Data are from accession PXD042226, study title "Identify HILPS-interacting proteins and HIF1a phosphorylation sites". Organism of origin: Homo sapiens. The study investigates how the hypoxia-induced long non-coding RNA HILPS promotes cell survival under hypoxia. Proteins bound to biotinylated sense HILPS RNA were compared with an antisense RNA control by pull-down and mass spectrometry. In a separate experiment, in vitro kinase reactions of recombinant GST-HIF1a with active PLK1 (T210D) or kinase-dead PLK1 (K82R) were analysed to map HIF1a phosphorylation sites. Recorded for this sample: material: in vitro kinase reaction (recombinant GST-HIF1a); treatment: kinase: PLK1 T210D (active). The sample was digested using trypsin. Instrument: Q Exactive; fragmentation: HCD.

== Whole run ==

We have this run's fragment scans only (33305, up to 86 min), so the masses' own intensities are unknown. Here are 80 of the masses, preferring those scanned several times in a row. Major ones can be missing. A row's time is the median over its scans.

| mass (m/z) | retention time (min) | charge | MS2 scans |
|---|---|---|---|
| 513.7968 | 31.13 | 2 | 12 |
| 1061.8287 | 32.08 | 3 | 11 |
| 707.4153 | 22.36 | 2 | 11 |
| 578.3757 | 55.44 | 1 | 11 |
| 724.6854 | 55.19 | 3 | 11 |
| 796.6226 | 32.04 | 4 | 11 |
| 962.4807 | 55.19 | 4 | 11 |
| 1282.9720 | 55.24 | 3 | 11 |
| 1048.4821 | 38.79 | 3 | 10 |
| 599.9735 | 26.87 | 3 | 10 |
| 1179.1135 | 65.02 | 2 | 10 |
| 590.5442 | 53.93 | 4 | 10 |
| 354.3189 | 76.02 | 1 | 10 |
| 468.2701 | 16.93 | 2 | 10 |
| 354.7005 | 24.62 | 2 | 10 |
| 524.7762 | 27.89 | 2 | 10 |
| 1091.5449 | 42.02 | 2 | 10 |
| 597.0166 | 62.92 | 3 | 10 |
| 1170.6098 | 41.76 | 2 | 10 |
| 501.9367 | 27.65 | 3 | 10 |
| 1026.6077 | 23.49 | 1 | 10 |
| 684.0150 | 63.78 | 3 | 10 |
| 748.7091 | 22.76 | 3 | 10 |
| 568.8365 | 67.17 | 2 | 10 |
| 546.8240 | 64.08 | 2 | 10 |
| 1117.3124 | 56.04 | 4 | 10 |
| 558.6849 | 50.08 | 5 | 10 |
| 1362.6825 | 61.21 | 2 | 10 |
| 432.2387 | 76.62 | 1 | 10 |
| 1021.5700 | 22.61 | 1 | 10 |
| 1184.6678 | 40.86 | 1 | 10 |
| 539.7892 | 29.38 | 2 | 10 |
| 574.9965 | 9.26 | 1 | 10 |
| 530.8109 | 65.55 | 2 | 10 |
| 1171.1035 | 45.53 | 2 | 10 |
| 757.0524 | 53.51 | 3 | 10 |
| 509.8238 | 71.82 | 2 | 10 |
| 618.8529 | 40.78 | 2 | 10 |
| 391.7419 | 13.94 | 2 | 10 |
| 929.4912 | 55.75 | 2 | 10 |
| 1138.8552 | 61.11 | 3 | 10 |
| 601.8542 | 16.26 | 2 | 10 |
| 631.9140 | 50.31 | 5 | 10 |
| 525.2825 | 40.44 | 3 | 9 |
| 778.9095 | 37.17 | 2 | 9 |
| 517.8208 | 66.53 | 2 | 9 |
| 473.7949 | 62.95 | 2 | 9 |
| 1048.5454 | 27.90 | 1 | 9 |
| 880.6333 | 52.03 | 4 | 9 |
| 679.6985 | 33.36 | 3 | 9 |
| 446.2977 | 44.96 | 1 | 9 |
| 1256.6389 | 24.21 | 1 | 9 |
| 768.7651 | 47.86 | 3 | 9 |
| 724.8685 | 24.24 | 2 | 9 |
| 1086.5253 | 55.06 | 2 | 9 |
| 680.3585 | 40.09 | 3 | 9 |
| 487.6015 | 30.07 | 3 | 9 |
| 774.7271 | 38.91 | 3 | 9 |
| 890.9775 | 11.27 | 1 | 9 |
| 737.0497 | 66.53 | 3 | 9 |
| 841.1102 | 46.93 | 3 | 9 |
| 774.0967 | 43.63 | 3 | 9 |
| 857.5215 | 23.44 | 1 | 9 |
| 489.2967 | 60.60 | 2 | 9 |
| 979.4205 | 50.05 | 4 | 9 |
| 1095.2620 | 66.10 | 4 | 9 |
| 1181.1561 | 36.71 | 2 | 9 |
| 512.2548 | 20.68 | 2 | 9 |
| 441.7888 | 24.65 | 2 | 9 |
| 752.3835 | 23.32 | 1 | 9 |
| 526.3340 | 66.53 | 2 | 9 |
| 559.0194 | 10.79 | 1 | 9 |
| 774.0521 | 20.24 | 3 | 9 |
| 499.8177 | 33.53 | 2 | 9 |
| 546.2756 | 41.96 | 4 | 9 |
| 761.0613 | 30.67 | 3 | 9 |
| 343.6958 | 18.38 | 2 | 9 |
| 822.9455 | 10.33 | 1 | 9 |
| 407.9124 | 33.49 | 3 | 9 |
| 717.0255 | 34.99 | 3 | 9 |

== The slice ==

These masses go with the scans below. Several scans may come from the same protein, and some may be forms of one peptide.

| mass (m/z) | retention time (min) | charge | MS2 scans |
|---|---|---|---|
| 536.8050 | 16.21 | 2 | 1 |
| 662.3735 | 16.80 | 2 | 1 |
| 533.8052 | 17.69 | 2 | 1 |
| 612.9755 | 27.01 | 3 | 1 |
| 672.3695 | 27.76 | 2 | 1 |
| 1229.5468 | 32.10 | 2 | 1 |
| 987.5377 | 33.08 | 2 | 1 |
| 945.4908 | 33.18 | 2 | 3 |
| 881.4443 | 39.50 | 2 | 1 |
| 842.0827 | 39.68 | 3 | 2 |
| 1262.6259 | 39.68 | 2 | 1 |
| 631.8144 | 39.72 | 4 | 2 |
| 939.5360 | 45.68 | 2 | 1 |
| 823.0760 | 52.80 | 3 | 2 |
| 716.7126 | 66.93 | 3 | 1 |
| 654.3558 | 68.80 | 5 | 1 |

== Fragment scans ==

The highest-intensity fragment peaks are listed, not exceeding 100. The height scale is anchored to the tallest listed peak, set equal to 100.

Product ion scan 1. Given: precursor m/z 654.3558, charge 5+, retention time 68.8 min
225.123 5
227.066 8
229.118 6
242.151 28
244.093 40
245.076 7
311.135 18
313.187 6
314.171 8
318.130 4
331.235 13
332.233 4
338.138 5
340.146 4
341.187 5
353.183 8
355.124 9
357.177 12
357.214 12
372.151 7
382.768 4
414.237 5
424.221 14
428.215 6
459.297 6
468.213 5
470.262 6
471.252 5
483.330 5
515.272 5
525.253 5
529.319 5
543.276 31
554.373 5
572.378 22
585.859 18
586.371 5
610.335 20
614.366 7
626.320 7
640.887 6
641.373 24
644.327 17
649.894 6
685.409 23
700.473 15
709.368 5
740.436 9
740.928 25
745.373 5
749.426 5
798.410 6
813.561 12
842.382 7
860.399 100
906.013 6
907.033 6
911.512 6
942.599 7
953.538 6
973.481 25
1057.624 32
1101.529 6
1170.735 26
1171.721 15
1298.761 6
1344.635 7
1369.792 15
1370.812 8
Rank 1: KLDGETTDLQDQIAELQAQIDELKLQLAK
Est. probability: 0.99
What each peak is:
m/z 227.066: DE-H2O internal
m/z 229.118: LD internal
m/z 242.151: LQ internal
m/z 244.093: QD internal
m/z 245.076: DE internal
m/z 313.187: QIA internal
m/z 314.171: IAE internal
m/z 318.130: TTD internal
m/z 331.235: y3
m/z 357.177: DLQ internal
m/z 357.214: b3
m/z 372.151: QDQ internal
m/z 414.237: b4
m/z 428.215: DQIA internal
m/z 459.297: y4
m/z 483.330: LKLQ internal
m/z 529.319: y9 2+
m/z 543.276: b5
m/z 572.378: y5
m/z 585.859: y10 2+
m/z 626.320: b6-H2O
m/z 640.887: y11-H2O 2+
m/z 641.373: y11-NH3 2+
m/z 644.327: b6
m/z 649.894: y11 2+
m/z 685.409: y12 2+
m/z 700.473: y6
m/z 740.436: y13-H2O 2+
m/z 740.928: y13-NH3 2+
m/z 745.373: b7
m/z 749.426: y13 2+
m/z 813.561: y7
m/z 842.382: b8-H2O
m/z 860.399: b8
m/z 906.013: y16 2+
m/z 942.599: y8
m/z 953.538: y17-H2O 2+
m/z 973.481: b9
m/z 1057.624: y9
m/z 1101.529: b10
m/z 1298.761: y11
m/z 1344.635: b12
m/z 1369.792: y12

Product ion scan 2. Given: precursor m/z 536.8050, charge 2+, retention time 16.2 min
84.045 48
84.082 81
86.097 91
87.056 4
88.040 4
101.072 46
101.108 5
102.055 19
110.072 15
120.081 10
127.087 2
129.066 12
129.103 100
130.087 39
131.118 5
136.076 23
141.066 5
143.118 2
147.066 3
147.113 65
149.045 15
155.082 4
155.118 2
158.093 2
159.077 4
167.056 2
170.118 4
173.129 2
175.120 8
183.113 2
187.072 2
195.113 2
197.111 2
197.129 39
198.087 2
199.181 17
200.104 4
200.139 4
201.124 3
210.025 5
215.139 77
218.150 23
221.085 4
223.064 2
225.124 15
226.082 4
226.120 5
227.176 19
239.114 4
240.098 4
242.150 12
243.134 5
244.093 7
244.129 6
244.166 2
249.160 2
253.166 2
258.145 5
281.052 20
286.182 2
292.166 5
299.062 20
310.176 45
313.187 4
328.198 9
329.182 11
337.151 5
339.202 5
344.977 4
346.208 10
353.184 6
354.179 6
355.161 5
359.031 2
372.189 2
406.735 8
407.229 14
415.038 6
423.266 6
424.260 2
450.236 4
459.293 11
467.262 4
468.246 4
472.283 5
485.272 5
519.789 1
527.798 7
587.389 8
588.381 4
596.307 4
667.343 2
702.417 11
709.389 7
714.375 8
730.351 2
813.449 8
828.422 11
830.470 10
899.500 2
Rank 1: ELQDKLQAK
Est. probability: 0.99
What each peak is:
m/z 84.045: immonium E-H2O
m/z 84.082: immonium K-NH3
m/z 86.097: immonium L/I
m/z 88.040: immonium D
m/z 101.072: immonium Q
m/z 101.108: immonium K
m/z 102.055: a1
m/z 129.103: y1-H2O
m/z 130.087: y1-NH3
m/z 147.113: y1
m/z 200.139: y2-H2O
m/z 201.124: y2-NH3
m/z 215.139: a2
m/z 218.150: y2
m/z 225.124: b2-H2O
m/z 243.134: b2
m/z 313.187: LQA internal
m/z 328.198: y3-H2O
m/z 329.182: y3-NH3
m/z 346.208: y3
m/z 353.184: b3-H2O
m/z 372.189: QDK internal
m/z 406.735: y7-H2O 2+
m/z 407.229: y7-NH3 2+
m/z 459.293: y4
m/z 472.283: y8 2+
m/z 485.272: LQDK internal
m/z 527.798: precursor-H2O 2+
m/z 587.389: y5
m/z 596.307: b5-H2O
m/z 702.417: y6
m/z 709.389: b6-H2O
m/z 813.449: y7-NH3
m/z 830.470: y7

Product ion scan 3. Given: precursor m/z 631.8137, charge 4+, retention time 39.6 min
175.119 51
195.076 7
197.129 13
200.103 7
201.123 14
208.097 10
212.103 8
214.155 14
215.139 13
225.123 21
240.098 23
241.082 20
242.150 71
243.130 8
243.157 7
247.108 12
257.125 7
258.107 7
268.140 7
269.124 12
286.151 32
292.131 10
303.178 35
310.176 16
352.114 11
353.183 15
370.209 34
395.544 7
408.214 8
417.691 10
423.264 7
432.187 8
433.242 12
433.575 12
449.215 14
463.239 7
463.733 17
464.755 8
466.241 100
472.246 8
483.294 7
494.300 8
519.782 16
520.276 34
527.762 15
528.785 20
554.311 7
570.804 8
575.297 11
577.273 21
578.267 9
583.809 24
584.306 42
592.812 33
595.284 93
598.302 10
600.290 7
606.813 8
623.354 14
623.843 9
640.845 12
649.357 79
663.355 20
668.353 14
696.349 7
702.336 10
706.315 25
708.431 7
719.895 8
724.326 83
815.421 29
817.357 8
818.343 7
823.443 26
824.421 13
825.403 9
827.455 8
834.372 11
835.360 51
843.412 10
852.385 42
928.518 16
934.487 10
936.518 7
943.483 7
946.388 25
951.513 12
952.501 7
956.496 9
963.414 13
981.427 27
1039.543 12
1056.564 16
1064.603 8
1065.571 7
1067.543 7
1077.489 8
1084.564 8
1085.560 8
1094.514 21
Rank 1: unidentified

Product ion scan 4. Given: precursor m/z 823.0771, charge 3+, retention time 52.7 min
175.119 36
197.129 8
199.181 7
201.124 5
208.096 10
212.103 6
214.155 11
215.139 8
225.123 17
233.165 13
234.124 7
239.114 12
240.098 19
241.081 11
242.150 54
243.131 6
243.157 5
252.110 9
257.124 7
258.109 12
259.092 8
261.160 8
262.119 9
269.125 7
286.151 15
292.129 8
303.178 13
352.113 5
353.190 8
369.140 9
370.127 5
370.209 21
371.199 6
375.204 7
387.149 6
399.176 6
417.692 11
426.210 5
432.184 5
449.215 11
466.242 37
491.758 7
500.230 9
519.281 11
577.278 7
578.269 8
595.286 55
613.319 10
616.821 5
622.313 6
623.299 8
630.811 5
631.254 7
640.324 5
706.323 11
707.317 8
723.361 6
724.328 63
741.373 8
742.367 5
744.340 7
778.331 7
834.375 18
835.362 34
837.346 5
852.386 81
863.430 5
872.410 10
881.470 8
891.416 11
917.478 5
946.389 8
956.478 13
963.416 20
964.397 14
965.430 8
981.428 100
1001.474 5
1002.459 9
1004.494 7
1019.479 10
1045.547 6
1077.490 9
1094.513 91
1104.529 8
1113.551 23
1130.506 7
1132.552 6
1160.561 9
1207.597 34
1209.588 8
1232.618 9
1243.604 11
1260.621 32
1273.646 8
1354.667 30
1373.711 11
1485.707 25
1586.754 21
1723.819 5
Rank 1: LQQLFNHTMFILEQEEYQR
Est. probability: 0.99
What each peak is:
m/z 175.119: y1
m/z 214.155: a2
m/z 225.123: b2-NH3
m/z 233.165: LF-CO internal
m/z 234.124: FN-CO internal
m/z 239.114: HT internal
m/z 240.098: EQ-H2O internal
m/z 241.081: EE-H2O internal
m/z 242.150: b2
m/z 252.110: NH internal
m/z 257.124: QQ internal
m/z 258.109: EQ internal
m/z 259.092: EE internal
m/z 261.160: LF internal
m/z 262.119: FN internal
m/z 286.151: y2-NH3
m/z 292.129: YQ internal
m/z 303.178: y2
m/z 369.140: EQE-H2O internal
m/z 370.209: b3
m/z 375.204: LFN internal
m/z 387.149: EQE internal
m/z 399.176: FNH internal
m/z 417.692: y6-H2O 2+
m/z 449.215: y3-NH3
m/z 466.242: y3
m/z 491.758: b8 2+
m/z 500.230: FNHT internal
m/z 577.278: y4-H2O
m/z 595.286: y4
m/z 630.811: b10 2+
m/z 706.323: y5-H2O
m/z 724.328: y5
m/z 834.375: y6-H2O
m/z 835.362: y6-NH3
m/z 852.386: y6
m/z 881.470: b7
m/z 963.416: y7-H2O
m/z 964.397: y7-NH3
m/z 981.428: y7
m/z 1077.490: y8-NH3
m/z 1094.513: y8
m/z 1104.529: y17-H2O 2+
m/z 1113.551: b9
m/z 1207.597: y9
m/z 1232.618: a10
m/z 1243.604: b10-NH3
m/z 1260.621: b10
m/z 1354.667: y10
m/z 1373.711: b11
m/z 1485.707: y11
m/z 1586.754: y12
m/z 1723.819: y13

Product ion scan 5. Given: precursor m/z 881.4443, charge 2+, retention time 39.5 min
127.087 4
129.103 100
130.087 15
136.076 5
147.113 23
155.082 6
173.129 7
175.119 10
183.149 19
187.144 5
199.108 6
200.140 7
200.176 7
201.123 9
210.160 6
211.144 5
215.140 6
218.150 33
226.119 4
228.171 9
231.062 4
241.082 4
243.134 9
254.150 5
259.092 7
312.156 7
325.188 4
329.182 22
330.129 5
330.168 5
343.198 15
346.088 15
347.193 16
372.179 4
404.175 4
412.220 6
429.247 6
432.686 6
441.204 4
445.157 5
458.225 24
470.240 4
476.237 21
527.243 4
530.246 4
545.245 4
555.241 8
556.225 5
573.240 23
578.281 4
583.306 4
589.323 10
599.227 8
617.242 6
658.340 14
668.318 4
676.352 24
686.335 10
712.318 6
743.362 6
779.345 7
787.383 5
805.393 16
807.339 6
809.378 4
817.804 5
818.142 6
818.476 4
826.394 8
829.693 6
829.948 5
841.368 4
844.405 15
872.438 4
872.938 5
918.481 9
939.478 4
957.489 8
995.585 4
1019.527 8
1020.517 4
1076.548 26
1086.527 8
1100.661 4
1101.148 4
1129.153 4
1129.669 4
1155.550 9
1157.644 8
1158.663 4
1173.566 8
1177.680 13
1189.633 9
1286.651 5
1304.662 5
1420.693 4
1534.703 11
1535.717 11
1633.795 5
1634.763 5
Rank 1: KVDDDLGTIESLEEAK
Est. probability: 0.99
What each peak is:
m/z 129.103: y1-H2O
m/z 130.087: y1-NH3
m/z 147.113: y1
m/z 187.144: TI-CO internal
m/z 200.140: y2-H2O
m/z 200.176: a2
m/z 201.123: y2-NH3
m/z 210.160: b2-H2O
m/z 211.144: b2-NH3
m/z 215.140: TI internal
m/z 218.150: y2
m/z 228.171: b2
m/z 231.062: DD internal
m/z 241.082: EE-H2O internal
m/z 243.134: IE internal
m/z 259.092: EE internal
m/z 325.188: b3-H2O
m/z 329.182: y3-H2O
m/z 330.129: VDD internal
m/z 330.168: y3-NH3
m/z 343.198: b3
m/z 346.088: DDD internal
m/z 347.193: y3
m/z 372.179: LEE internal
m/z 445.157: VDDD internal
m/z 458.225: b4
m/z 470.240: b9-H2O 2+
m/z 476.237: y4
m/z 555.241: b5-H2O
m/z 556.225: b5-NH3
m/z 578.281: b11-H2O 2+
m/z 589.323: y5
m/z 658.340: y6-H2O
m/z 676.352: y6
m/z 686.335: b6
m/z 743.362: b7
m/z 787.383: y7-H2O
m/z 805.393: y7
m/z 826.394: b8-H2O
m/z 844.405: b8
m/z 872.438: precursor-H2O 2+
m/z 872.938: precursor-H2O 2+ isotope
m/z 918.481: y8
m/z 939.478: b9-H2O
m/z 957.489: b9
m/z 1019.527: y9
m/z 1076.548: y10
m/z 1086.527: b10
m/z 1155.550: b11-H2O
m/z 1173.566: b11
m/z 1189.633: y11
m/z 1286.651: b12
m/z 1304.662: y12
m/z 1534.703: y14
m/z 1535.717: y14 isotope
m/z 1633.795: y15

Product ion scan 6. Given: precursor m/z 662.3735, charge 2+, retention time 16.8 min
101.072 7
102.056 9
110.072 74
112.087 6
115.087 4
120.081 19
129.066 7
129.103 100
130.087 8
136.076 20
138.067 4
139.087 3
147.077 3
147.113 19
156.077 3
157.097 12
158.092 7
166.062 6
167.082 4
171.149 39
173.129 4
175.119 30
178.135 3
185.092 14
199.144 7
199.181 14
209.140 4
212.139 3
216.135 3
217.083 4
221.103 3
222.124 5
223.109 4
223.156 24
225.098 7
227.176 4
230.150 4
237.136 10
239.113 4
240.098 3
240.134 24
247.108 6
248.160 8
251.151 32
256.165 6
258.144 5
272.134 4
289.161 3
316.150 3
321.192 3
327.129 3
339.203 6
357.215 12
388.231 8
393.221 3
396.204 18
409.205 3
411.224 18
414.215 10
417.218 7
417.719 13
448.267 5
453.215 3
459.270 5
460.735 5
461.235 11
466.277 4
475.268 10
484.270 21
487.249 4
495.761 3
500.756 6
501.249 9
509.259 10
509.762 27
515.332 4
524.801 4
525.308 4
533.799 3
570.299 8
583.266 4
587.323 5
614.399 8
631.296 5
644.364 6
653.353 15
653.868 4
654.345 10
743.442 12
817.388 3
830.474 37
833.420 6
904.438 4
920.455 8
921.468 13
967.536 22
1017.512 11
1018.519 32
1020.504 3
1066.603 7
Rank 1: EKVHSEVVQIR
Est. probability: 0.99
What each peak is:
m/z 101.072: immonium Q
m/z 102.056: a1
m/z 110.072: immonium H
m/z 112.087: immonium R-NH3
m/z 158.092: y1-NH3
m/z 175.119: y1
m/z 230.150: a2
m/z 240.134: b2-H2O
m/z 258.144: b2
m/z 316.150: SEV internal
m/z 339.203: b3-H2O
m/z 357.215: b3
m/z 396.204: b7-H2O 2+
m/z 475.268: y8-H2O 2+
m/z 484.270: y8 2+
m/z 515.332: y4
m/z 524.801: y9-H2O 2+
m/z 525.308: y9-H2O 2+ isotope
m/z 533.799: y9 2+
m/z 614.399: y5
m/z 743.442: y6
m/z 830.474: y7
m/z 967.536: y8
m/z 1066.603: y9

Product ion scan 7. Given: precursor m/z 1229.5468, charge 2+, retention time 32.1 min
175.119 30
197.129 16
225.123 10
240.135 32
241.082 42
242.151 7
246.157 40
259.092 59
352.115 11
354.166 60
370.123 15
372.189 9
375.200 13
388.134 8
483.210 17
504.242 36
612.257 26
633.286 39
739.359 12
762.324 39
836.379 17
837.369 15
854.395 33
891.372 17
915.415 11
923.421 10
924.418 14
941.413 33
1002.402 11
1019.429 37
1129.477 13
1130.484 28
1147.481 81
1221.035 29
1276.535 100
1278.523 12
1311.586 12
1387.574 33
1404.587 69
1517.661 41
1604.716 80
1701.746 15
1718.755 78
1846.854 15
Rank 1: (pyro)-QLEEEKNSLQEQQEEEEEAR
Est. probability: 0.99
What each peak is:
m/z 175.119: y1
m/z 197.129: a2
m/z 225.123: b2
m/z 241.082: EE-H2O internal
m/z 242.151: LQ internal
m/z 246.157: y2
m/z 259.092: EE internal
m/z 354.166: b3
m/z 370.123: EEE-H2O internal
m/z 372.189: EKN internal
m/z 375.200: y3
m/z 388.134: EEE internal
m/z 483.210: b4
m/z 504.242: y4
m/z 612.257: b5
m/z 633.286: y5
m/z 762.324: y6
m/z 836.379: b7-H2O
m/z 837.369: b7-NH3
m/z 854.395: b7
m/z 891.372: y7
m/z 915.415: y15-NH3 2+
m/z 923.421: b8-H2O
m/z 941.413: b8
m/z 1002.402: y8-NH3
m/z 1019.429: y8
m/z 1129.477: y9-H2O
m/z 1147.481: y9
m/z 1221.035: precursor-NH3 2+
m/z 1276.535: y10
m/z 1387.574: y11-NH3
m/z 1404.587: y11
m/z 1517.661: y12
m/z 1604.716: y13
m/z 1701.746: y14-NH3
m/z 1718.755: y14
m/z 1846.854: y15

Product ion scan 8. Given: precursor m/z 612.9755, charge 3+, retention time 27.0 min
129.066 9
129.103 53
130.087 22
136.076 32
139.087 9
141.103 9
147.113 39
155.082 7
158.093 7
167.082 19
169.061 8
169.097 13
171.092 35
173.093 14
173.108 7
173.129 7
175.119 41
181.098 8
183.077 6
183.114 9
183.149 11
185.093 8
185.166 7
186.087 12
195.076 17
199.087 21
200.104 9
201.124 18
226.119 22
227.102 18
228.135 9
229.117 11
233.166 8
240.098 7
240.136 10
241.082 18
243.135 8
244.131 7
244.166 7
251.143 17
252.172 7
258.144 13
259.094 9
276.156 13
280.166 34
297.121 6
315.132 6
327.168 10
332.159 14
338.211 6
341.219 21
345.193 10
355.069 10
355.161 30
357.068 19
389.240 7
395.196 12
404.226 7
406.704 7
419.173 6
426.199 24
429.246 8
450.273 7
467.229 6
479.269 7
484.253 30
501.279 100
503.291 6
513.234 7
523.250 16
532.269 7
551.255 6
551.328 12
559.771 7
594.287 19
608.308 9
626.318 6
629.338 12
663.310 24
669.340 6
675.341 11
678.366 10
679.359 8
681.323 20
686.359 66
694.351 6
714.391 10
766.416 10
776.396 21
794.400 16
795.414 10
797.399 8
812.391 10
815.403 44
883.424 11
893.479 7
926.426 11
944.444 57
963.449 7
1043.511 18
Rank 1: PAPEQASLVEEGQPQTR
Est. probability: 0.99
What each peak is:
m/z 141.103: a2
m/z 158.093: y1-NH3
m/z 169.097: b2
m/z 175.119: y1
m/z 251.143: y4 2+
m/z 297.121: EGQ-H2O internal
m/z 315.132: EGQ internal
m/z 327.168: PQT internal
m/z 355.161: PEQ internal
m/z 395.196: b4
m/z 404.226: y3
m/z 426.199: APEQ internal
m/z 484.253: y4-NH3
m/z 501.279: y4
m/z 513.234: PEQAS internal
m/z 523.250: b5
m/z 594.287: b6
m/z 626.318: PEQASL internal
m/z 629.338: y5
m/z 663.310: b7-H2O
m/z 681.323: b7
m/z 686.359: y6
m/z 766.416: a8
m/z 776.396: b8-H2O
m/z 794.400: b8
m/z 815.403: y7
m/z 893.479: b9
m/z 926.426: y8-H2O
m/z 944.444: y8
m/z 1043.511: y9

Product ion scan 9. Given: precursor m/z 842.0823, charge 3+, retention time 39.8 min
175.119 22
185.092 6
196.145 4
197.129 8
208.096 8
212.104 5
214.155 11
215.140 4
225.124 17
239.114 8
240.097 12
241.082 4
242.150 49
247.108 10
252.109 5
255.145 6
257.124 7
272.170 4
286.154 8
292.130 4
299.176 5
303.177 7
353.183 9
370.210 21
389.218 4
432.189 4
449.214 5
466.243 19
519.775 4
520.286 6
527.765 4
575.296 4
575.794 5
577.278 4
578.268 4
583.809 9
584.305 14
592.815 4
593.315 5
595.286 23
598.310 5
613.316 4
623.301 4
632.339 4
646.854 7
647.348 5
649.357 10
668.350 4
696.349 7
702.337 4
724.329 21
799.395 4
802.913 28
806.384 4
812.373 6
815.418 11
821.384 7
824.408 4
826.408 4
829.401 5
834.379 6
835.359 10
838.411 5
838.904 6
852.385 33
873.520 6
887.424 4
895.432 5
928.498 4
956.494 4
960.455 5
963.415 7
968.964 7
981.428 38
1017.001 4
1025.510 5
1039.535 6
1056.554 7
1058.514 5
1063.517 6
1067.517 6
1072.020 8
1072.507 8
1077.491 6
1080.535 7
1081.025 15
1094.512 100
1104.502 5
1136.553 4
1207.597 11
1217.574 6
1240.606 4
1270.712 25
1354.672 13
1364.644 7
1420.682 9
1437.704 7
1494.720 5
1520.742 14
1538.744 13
Relative to scan 4, this peptide measures about 57.02 Da heavier. The peaks in common include that scan's y3, y4, y5, y6, y7, y8, y9 and y10.
Rank 1: LQQLFNH(cam)TMFILEQEEYQR
Est. probability: 0.60
What each peak is:
m/z 175.119: y1
m/z 214.155: a2
m/z 225.124: b2-NH3
m/z 242.150: b2
m/z 257.124: QQ internal
m/z 286.154: y2-NH3
m/z 292.130: YQ internal
m/z 303.177: y2
m/z 353.183: b3-NH3
m/z 370.210: b3
m/z 389.218: QLF internal
m/z 449.214: y3-NH3
m/z 466.243: y3
m/z 577.278: y4-H2O
m/z 595.286: y4
m/z 724.329: y5
m/z 834.379: y6-H2O
m/z 835.359: y6-NH3
m/z 852.385: y6
m/z 963.415: y7-H2O
m/z 981.428: y7
m/z 1039.535: b8
m/z 1077.491: y8-NH3
m/z 1094.512: y8
m/z 1207.597: y9
m/z 1354.672: y10

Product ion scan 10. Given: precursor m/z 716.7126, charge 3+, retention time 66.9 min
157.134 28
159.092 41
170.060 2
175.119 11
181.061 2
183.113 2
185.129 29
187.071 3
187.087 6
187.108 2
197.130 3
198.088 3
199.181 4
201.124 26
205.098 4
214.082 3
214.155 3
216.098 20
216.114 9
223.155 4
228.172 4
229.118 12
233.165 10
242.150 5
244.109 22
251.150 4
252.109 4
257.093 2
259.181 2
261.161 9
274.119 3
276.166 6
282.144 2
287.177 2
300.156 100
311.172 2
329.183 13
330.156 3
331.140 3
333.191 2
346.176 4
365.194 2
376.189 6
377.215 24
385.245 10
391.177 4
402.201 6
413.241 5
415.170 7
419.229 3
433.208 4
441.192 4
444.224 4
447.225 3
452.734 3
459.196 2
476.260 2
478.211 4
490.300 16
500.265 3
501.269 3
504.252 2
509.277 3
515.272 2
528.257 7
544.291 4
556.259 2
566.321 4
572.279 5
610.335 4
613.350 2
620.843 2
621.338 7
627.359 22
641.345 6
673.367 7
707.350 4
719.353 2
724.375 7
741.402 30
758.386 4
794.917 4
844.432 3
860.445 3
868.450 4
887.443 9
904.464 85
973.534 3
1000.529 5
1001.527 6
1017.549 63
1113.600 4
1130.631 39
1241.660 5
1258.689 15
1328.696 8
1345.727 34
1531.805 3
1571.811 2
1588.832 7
Rank 1: LADLFGWSQLIYNHITTR
Est. probability: 0.99
What each peak is:
m/z 157.134: a2
m/z 159.092: immonium W
m/z 175.119: y1
m/z 185.129: b2
m/z 187.071: AD internal
m/z 198.088: SQ-H2O internal
m/z 201.124: DL-CO internal
m/z 205.098: FG internal
m/z 214.155: QL-CO internal
m/z 216.098: SQ internal
m/z 216.114: GW-CO internal
m/z 223.155: HI-CO internal
m/z 229.118: DL internal
m/z 233.165: LF-CO internal
m/z 242.150: QL internal
m/z 244.109: GW internal
m/z 251.150: HI internal
m/z 252.109: NH internal
m/z 261.161: LF internal
m/z 274.119: WS internal
m/z 276.166: y2
m/z 282.144: b3-H2O
m/z 300.156: b3
m/z 311.172: SQL-H2O internal
m/z 329.183: SQL internal
m/z 331.140: GWS internal
m/z 365.194: NHI internal
m/z 376.189: DLF internal
m/z 377.215: y3
m/z 385.245: a4
m/z 391.177: FGW internal
m/z 413.241: b4
m/z 415.170: YNH internal
m/z 433.208: DLFG internal
m/z 444.224: y7-NH3 2+
m/z 447.225: ADLF internal
m/z 452.734: y7 2+
m/z 478.211: FGWS internal
m/z 490.300: y4
m/z 509.277: y8 2+
m/z 528.257: IYNH internal
m/z 610.335: y5-NH3
m/z 620.843: y10-H2O 2+
m/z 621.338: y10-NH3 2+
m/z 627.359: y5
m/z 673.367: y11 2+
m/z 724.375: y6-NH3
m/z 741.402: y6
m/z 794.917: y13 2+
m/z 868.450: y14 2+
m/z 887.443: y7-NH3
m/z 904.464: y7
m/z 1000.529: y8-NH3
m/z 1001.527: y8-NH3 isotope
m/z 1017.549: y8
m/z 1113.600: y9-NH3
m/z 1130.631: y9
m/z 1241.660: y10-NH3
m/z 1258.689: y10
m/z 1328.696: y11-NH3
m/z 1345.727: y11
m/z 1531.805: y12
m/z 1571.811: y13-NH3
m/z 1588.832: y13

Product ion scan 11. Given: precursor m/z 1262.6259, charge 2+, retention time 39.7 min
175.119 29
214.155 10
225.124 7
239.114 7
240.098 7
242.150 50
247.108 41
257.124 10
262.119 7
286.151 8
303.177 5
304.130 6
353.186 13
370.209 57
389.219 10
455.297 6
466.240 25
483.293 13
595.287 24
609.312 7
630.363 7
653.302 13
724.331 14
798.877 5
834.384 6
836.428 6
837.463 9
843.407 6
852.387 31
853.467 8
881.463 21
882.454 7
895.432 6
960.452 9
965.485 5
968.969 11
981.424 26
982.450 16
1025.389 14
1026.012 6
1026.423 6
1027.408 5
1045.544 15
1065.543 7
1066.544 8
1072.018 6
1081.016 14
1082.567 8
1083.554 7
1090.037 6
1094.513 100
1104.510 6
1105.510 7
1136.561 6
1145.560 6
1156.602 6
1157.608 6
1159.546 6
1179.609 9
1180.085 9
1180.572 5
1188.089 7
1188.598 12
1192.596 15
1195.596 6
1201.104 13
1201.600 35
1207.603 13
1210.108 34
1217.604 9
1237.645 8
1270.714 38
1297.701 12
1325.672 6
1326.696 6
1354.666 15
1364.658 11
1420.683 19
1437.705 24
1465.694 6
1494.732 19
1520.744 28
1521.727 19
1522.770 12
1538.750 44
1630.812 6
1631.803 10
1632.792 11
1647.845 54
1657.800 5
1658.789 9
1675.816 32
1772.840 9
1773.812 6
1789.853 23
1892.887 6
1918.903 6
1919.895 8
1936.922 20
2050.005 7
Compared with scan 4, the neutral mass is about 57.03 Da heavier. Recurring here: that scan's y3, y4, y5, y6, y7, y8, y9 and y10.
Rank 1: LQQLFNHTM(cam)FILEQEEYQR
Est. probability: 0.75
What each peak is:
m/z 175.119: y1
m/z 214.155: a2
m/z 225.124: b2-NH3
m/z 242.150: b2
m/z 286.151: y2-NH3
m/z 303.177: y2
m/z 353.186: b3-NH3
m/z 370.209: b3
m/z 389.219: QLF internal
m/z 455.297: a4
m/z 466.240: y3
m/z 483.293: b4
m/z 595.287: y4
m/z 630.363: b5
m/z 724.331: y5
m/z 834.384: y6-H2O
m/z 852.387: y6
m/z 853.467: a7
m/z 881.463: b7
m/z 965.485: b15 2+
m/z 981.424: y7
m/z 1094.513: y8
m/z 1207.603: y9
m/z 1354.666: y10

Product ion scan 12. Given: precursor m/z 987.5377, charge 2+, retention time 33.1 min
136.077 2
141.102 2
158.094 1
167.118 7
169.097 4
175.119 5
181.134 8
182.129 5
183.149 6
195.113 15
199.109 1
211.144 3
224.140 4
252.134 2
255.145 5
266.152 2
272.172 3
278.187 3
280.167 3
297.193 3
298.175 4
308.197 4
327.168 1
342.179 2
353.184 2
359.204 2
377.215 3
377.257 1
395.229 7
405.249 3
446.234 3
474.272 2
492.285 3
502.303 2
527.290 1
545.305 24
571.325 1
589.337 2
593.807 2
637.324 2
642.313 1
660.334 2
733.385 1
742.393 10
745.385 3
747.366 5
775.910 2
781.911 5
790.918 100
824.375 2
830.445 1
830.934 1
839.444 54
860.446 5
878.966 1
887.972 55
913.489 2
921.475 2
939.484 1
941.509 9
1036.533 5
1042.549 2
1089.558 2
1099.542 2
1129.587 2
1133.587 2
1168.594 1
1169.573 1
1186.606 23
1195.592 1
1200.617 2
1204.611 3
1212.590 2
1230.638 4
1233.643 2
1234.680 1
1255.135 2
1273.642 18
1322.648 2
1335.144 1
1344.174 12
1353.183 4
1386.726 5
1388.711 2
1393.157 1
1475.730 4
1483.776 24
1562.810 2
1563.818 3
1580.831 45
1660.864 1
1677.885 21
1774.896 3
Rank 1: KAPPPPISPTQLSDVSSPR
Est. probability: 0.99
What each peak is:
m/z 141.102: AP-CO internal
m/z 158.094: y1-NH3
m/z 167.118: PP-CO internal
m/z 169.097: AP internal
m/z 175.119: y1
m/z 182.129: b2-H2O
m/z 183.149: PI-CO internal
m/z 195.113: PP internal
m/z 199.109: PT internal
m/z 211.144: PI internal
m/z 255.145: y2-NH3
m/z 266.152: APP internal
m/z 272.172: y2
m/z 280.167: b3-NH3
m/z 297.193: b3
m/z 298.175: PIS internal
m/z 308.197: PPI internal
m/z 327.168: PTQ internal
m/z 342.179: y3-NH3
m/z 359.204: y3
m/z 377.215: b4-NH3
m/z 395.229: PPIS internal
m/z 405.249: PPPI internal
m/z 446.234: y4
m/z 474.272: b5-NH3
m/z 492.285: PPPIS internal
m/z 502.303: PPPPI internal
m/z 527.290: y5-H2O
m/z 545.305: y5
m/z 571.325: b6-NH3
m/z 589.337: PPPPIS internal
m/z 593.807: y11 2+
m/z 637.324: y12 2+
m/z 642.313: PTQLSD internal
m/z 660.334: y6
m/z 733.385: y14-H2O 2+
m/z 742.393: y14 2+
m/z 747.366: y7
m/z 781.911: y15-H2O 2+
m/z 790.918: y15 2+
m/z 830.445: y16-H2O 2+
m/z 830.934: y16-NH3 2+
m/z 839.444: y16 2+
m/z 860.446: y8
m/z 878.966: y17-H2O 2+
m/z 887.972: y17 2+
m/z 1089.558: y10
m/z 1168.594: y11-H2O
m/z 1169.573: y11-NH3
m/z 1186.606: y11
m/z 1273.642: y12
m/z 1386.726: y13
m/z 1483.776: y14
m/z 1562.810: y15-H2O
m/z 1563.818: y15-NH3
m/z 1580.831: y15
m/z 1660.864: y16-NH3
m/z 1677.885: y16

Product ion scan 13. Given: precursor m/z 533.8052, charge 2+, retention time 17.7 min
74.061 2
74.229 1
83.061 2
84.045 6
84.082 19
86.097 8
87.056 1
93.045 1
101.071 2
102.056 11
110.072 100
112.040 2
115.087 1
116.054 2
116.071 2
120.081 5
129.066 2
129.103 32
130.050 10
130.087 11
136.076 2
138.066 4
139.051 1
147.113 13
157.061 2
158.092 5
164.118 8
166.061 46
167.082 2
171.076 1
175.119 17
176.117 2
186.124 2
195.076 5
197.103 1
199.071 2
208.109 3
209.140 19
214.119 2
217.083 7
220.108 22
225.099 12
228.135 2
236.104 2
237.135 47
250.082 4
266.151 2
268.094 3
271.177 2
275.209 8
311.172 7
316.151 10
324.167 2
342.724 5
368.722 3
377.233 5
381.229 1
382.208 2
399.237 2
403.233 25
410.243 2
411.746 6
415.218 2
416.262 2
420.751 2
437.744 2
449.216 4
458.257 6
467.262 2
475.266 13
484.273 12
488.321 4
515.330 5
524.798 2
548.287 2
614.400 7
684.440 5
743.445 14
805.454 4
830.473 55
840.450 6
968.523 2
Relative to scan 6, this peptide measures about 257.14 Da lighter. The peaks in common include that scan's y1, y4, y5, y6, y7 and y8 2+.
Rank 1: VHSEVVQIR
Est. probability: 0.99
What each peak is:
m/z 84.045: immonium E-H2O
m/z 86.097: immonium L/I
m/z 101.071: immonium Q
m/z 102.056: immonium E
m/z 110.072: immonium H
m/z 158.092: y1-NH3
m/z 175.119: y1
m/z 197.103: HS-CO internal
m/z 199.071: SE-H2O internal
m/z 209.140: a2
m/z 217.083: SE internal
m/z 225.099: HS internal
m/z 228.135: VQ internal
m/z 237.135: b2
m/z 271.177: y2-NH3
m/z 316.151: SEV internal
m/z 324.167: b3
m/z 399.237: y3-NH3
m/z 415.218: SEVV internal
m/z 416.262: y3
m/z 437.744: b8-H2O 2+
m/z 475.266: y8-H2O 2+
m/z 484.273: y8 2+
m/z 515.330: y4
m/z 524.798: precursor-H2O 2+
m/z 614.400: y5
m/z 743.445: y6
m/z 830.473: y7

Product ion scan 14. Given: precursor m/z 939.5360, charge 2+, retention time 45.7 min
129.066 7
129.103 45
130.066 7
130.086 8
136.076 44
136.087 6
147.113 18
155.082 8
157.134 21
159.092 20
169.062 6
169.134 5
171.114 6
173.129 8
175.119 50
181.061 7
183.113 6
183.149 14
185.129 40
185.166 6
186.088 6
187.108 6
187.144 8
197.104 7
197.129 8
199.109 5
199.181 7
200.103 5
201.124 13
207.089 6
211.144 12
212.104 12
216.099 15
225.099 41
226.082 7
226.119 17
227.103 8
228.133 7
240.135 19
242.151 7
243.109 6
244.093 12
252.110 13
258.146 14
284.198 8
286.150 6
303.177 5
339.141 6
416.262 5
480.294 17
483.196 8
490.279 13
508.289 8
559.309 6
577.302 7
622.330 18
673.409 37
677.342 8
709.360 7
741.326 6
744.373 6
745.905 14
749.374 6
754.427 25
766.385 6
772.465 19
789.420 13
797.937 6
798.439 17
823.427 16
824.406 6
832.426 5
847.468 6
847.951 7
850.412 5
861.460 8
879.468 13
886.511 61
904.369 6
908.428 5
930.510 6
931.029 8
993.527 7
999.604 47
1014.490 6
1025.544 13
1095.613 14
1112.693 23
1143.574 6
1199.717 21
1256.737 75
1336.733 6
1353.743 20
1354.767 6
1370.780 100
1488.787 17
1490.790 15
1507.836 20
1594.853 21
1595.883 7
Rank 1: ALVSHNGSLINVGSLLQR
Est. probability: 0.99
What each peak is:
m/z 157.134: a2
m/z 173.129: SL-CO internal
m/z 175.119: y1
m/z 183.113: SL-H2O internal
m/z 185.129: b2
m/z 187.108: VS internal
m/z 197.104: SH-CO internal
m/z 201.124: SL internal
m/z 207.089: SH-H2O internal
m/z 225.099: SH internal
m/z 228.133: IN internal
m/z 240.135: GSL-H2O internal
m/z 242.151: LQ internal
m/z 252.110: HN internal
m/z 258.146: GSL internal
m/z 284.198: b3
m/z 286.150: y2-NH3
m/z 303.177: y2
m/z 339.141: SHN internal
m/z 416.262: y3
m/z 480.294: a5
m/z 490.279: b5-H2O
m/z 508.289: b5
m/z 622.330: b6
m/z 673.409: y6
m/z 745.905: y14-NH3 2+
m/z 754.427: y14 2+
m/z 766.385: b8
m/z 772.465: y7
m/z 789.420: y15-NH3 2+
m/z 797.937: y15 2+
m/z 847.468: y16 2+
m/z 861.460: b9-H2O
m/z 879.468: b9
m/z 886.511: y8
m/z 931.029: precursor-NH3 2+
m/z 999.604: y9
m/z 1112.693: y10
m/z 1199.717: y11
m/z 1256.737: y12
m/z 1353.743: y13-NH3
m/z 1370.780: y13
m/z 1490.790: y14-NH3
m/z 1507.836: y14
m/z 1594.853: y15

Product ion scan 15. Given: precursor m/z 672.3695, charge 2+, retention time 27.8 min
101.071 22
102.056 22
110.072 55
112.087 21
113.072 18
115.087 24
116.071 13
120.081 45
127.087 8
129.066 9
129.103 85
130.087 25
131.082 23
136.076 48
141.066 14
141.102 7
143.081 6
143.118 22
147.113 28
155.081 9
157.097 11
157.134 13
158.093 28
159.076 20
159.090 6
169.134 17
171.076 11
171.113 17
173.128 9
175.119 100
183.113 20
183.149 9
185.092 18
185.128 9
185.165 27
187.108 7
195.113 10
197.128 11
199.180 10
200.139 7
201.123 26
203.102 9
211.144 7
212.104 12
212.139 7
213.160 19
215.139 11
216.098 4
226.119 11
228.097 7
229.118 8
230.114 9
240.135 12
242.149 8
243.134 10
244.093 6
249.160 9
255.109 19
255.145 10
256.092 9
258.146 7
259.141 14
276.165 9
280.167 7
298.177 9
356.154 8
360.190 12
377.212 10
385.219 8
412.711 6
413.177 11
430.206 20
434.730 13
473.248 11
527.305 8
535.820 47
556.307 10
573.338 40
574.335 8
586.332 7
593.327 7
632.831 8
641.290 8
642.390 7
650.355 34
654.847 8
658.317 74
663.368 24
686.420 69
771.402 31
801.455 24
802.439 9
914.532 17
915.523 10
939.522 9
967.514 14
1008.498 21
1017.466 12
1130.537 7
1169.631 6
Rank 1: GTDRLDLPVTTR
Est. probability: 0.99
What each peak is:
m/z 112.087: immonium R-NH3
m/z 131.082: a2
m/z 141.066: b2-H2O
m/z 158.093: y1-NH3
m/z 159.076: b2
m/z 175.119: y1
m/z 256.092: b3-H2O
m/z 259.141: y2-NH3
m/z 276.165: y2
m/z 280.167: PVT-H2O internal
m/z 298.177: PVT internal
m/z 360.190: y3-NH3
m/z 377.212: y3
m/z 385.219: DRL internal
m/z 413.177: b4-NH3
m/z 430.206: b4
m/z 434.730: b8 2+
m/z 527.305: y9-NH3 2+
m/z 535.820: y9 2+
m/z 556.307: y5-NH3
m/z 573.338: y5
m/z 593.327: y10 2+
m/z 641.290: b6-NH3
m/z 658.317: b6
m/z 663.368: precursor-H2O 2+
m/z 686.420: y6
m/z 771.402: b7
m/z 801.455: y7
m/z 914.532: y8
m/z 939.522: a9
m/z 967.514: b9
m/z 1169.631: b11

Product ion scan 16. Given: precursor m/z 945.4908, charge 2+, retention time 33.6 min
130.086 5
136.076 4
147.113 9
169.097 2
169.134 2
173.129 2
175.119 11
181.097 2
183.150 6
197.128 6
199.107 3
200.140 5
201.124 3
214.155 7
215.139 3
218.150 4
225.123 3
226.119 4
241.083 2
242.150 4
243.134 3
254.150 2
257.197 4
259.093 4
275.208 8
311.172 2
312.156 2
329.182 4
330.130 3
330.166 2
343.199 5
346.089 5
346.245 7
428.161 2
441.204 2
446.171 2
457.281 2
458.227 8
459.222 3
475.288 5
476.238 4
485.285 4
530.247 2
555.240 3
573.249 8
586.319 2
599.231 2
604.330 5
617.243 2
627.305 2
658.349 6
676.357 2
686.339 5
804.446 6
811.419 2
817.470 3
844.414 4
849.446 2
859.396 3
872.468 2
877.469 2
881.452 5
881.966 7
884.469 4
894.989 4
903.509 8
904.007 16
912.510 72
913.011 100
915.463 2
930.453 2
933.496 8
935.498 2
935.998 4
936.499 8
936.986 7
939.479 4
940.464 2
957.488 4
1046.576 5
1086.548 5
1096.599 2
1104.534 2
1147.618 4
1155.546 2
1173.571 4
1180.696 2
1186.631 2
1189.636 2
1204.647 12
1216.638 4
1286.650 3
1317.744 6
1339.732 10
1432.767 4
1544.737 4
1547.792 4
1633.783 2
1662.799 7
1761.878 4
Against scan 5, this peptide measures about 128.09 Da heavier. The peaks in common include scan 5's b4, b6, b8, b9, b10, b11, b12 and y1. Shifted by that mass: scan 5's y2 to 346.245 (y3 here), y3 to 475.288 (y4 here), y4 to 604.330 (y5 here), y6 to 804.446 (y7 here), y7 to 933.496 (y8 here).
Rank 1: KVDDDLGTIESLEEAKK
Est. probability: 0.99
What each peak is:
m/z 130.086: y1-NH3
m/z 147.113: y1
m/z 257.197: y2-H2O
m/z 275.208: y2
m/z 311.172: EAK-H2O internal
m/z 312.156: IES-H2O internal
m/z 329.182: EAK internal
m/z 330.130: VDD internal
m/z 330.166: IES internal
m/z 343.199: b3
m/z 346.089: DDD internal
m/z 346.245: y3
m/z 441.204: b4-NH3
m/z 457.281: y4-H2O
m/z 458.227: b4
m/z 475.288: y4
m/z 555.240: b5-H2O
m/z 573.249: b5
m/z 586.319: y5-H2O
m/z 604.330: y5
m/z 686.339: b6
m/z 804.446: y7
m/z 844.414: b8
m/z 881.452: y16 2+
m/z 915.463: y8-H2O
m/z 933.496: y8
m/z 936.499: precursor-H2O 2+
m/z 936.986: precursor-NH3 2+
m/z 939.479: b9-H2O
m/z 940.464: b9-NH3
m/z 957.488: b9
m/z 1046.576: y9
m/z 1086.548: b10
m/z 1147.618: y10
m/z 1155.546: b11-H2O
m/z 1173.571: b11
m/z 1186.631: y11-H2O
m/z 1204.647: y11
m/z 1286.650: b12
m/z 1317.744: y12
m/z 1432.767: y13
m/z 1544.737: b14
m/z 1547.792: y14
m/z 1662.799: y15
m/z 1761.878: y16

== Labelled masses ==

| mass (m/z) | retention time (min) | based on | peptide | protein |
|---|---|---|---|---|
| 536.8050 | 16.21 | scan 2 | ELQDKLQAK | RAI14 |
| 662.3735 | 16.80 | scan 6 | EKVHSEVVQIR | RAI14 |
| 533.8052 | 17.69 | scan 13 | VHSEVVQIR | RAI14 |
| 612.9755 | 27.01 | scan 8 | PAPEQASLVEEGQPQTR | PKP4 |
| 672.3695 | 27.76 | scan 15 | GTDRLDLPVTTR | ARHGEF2 |
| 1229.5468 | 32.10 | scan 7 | (pyro)-QLEEEKNSLQEQQEEEEEAR | MYH10 |
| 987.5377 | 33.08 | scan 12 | KAPPPPISPTQLSDVSSPR | RAI14 |
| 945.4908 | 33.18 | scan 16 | KVDDDLGTIESLEEAKK | MYH10 |
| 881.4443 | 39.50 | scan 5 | KVDDDLGTIESLEEAK | MYH10 |
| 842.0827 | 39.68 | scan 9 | LQQLFNH(cam)TMFILEQEEYQR (uncertain) | MYH10 (or a close relative), if the peptide is right |
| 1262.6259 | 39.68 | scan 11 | LQQLFNHTM(cam)FILEQEEYQR (uncertain) | MYH10 (or a close relative), if the peptide is right |
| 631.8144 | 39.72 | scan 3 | unlabelled | - |
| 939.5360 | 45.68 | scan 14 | ALVSHNGSLINVGSLLQR | CCAR2 |
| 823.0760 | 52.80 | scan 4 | LQQLFNHTMFILEQEEYQR | MYH10 (or a close relative) |
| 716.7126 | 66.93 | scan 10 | LADLFGWSQLIYNHITTR | ADD1 |
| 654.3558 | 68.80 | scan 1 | KLDGETTDLQDQIAELQAQIDELKLQLAK | MYH10 |

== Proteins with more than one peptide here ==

- Scans 1, 4, 5, 7 and 16: 5 peptides of Myosin-10 (MYH10, P35580). These scans cover residues 483-501, 1059-1087, 1340-1359 and 1379-1395 of its 1976 residues. 1 of the peptides could also come from a close relative. Scans 9 and 11 may belong here too.
- Scans 2, 6, 12 and 13: 4 peptides of Ankycorbin (RAI14, Q9P0K7). These scans cover residues 274-292, 365-373 and 815-825 of its 980 residues.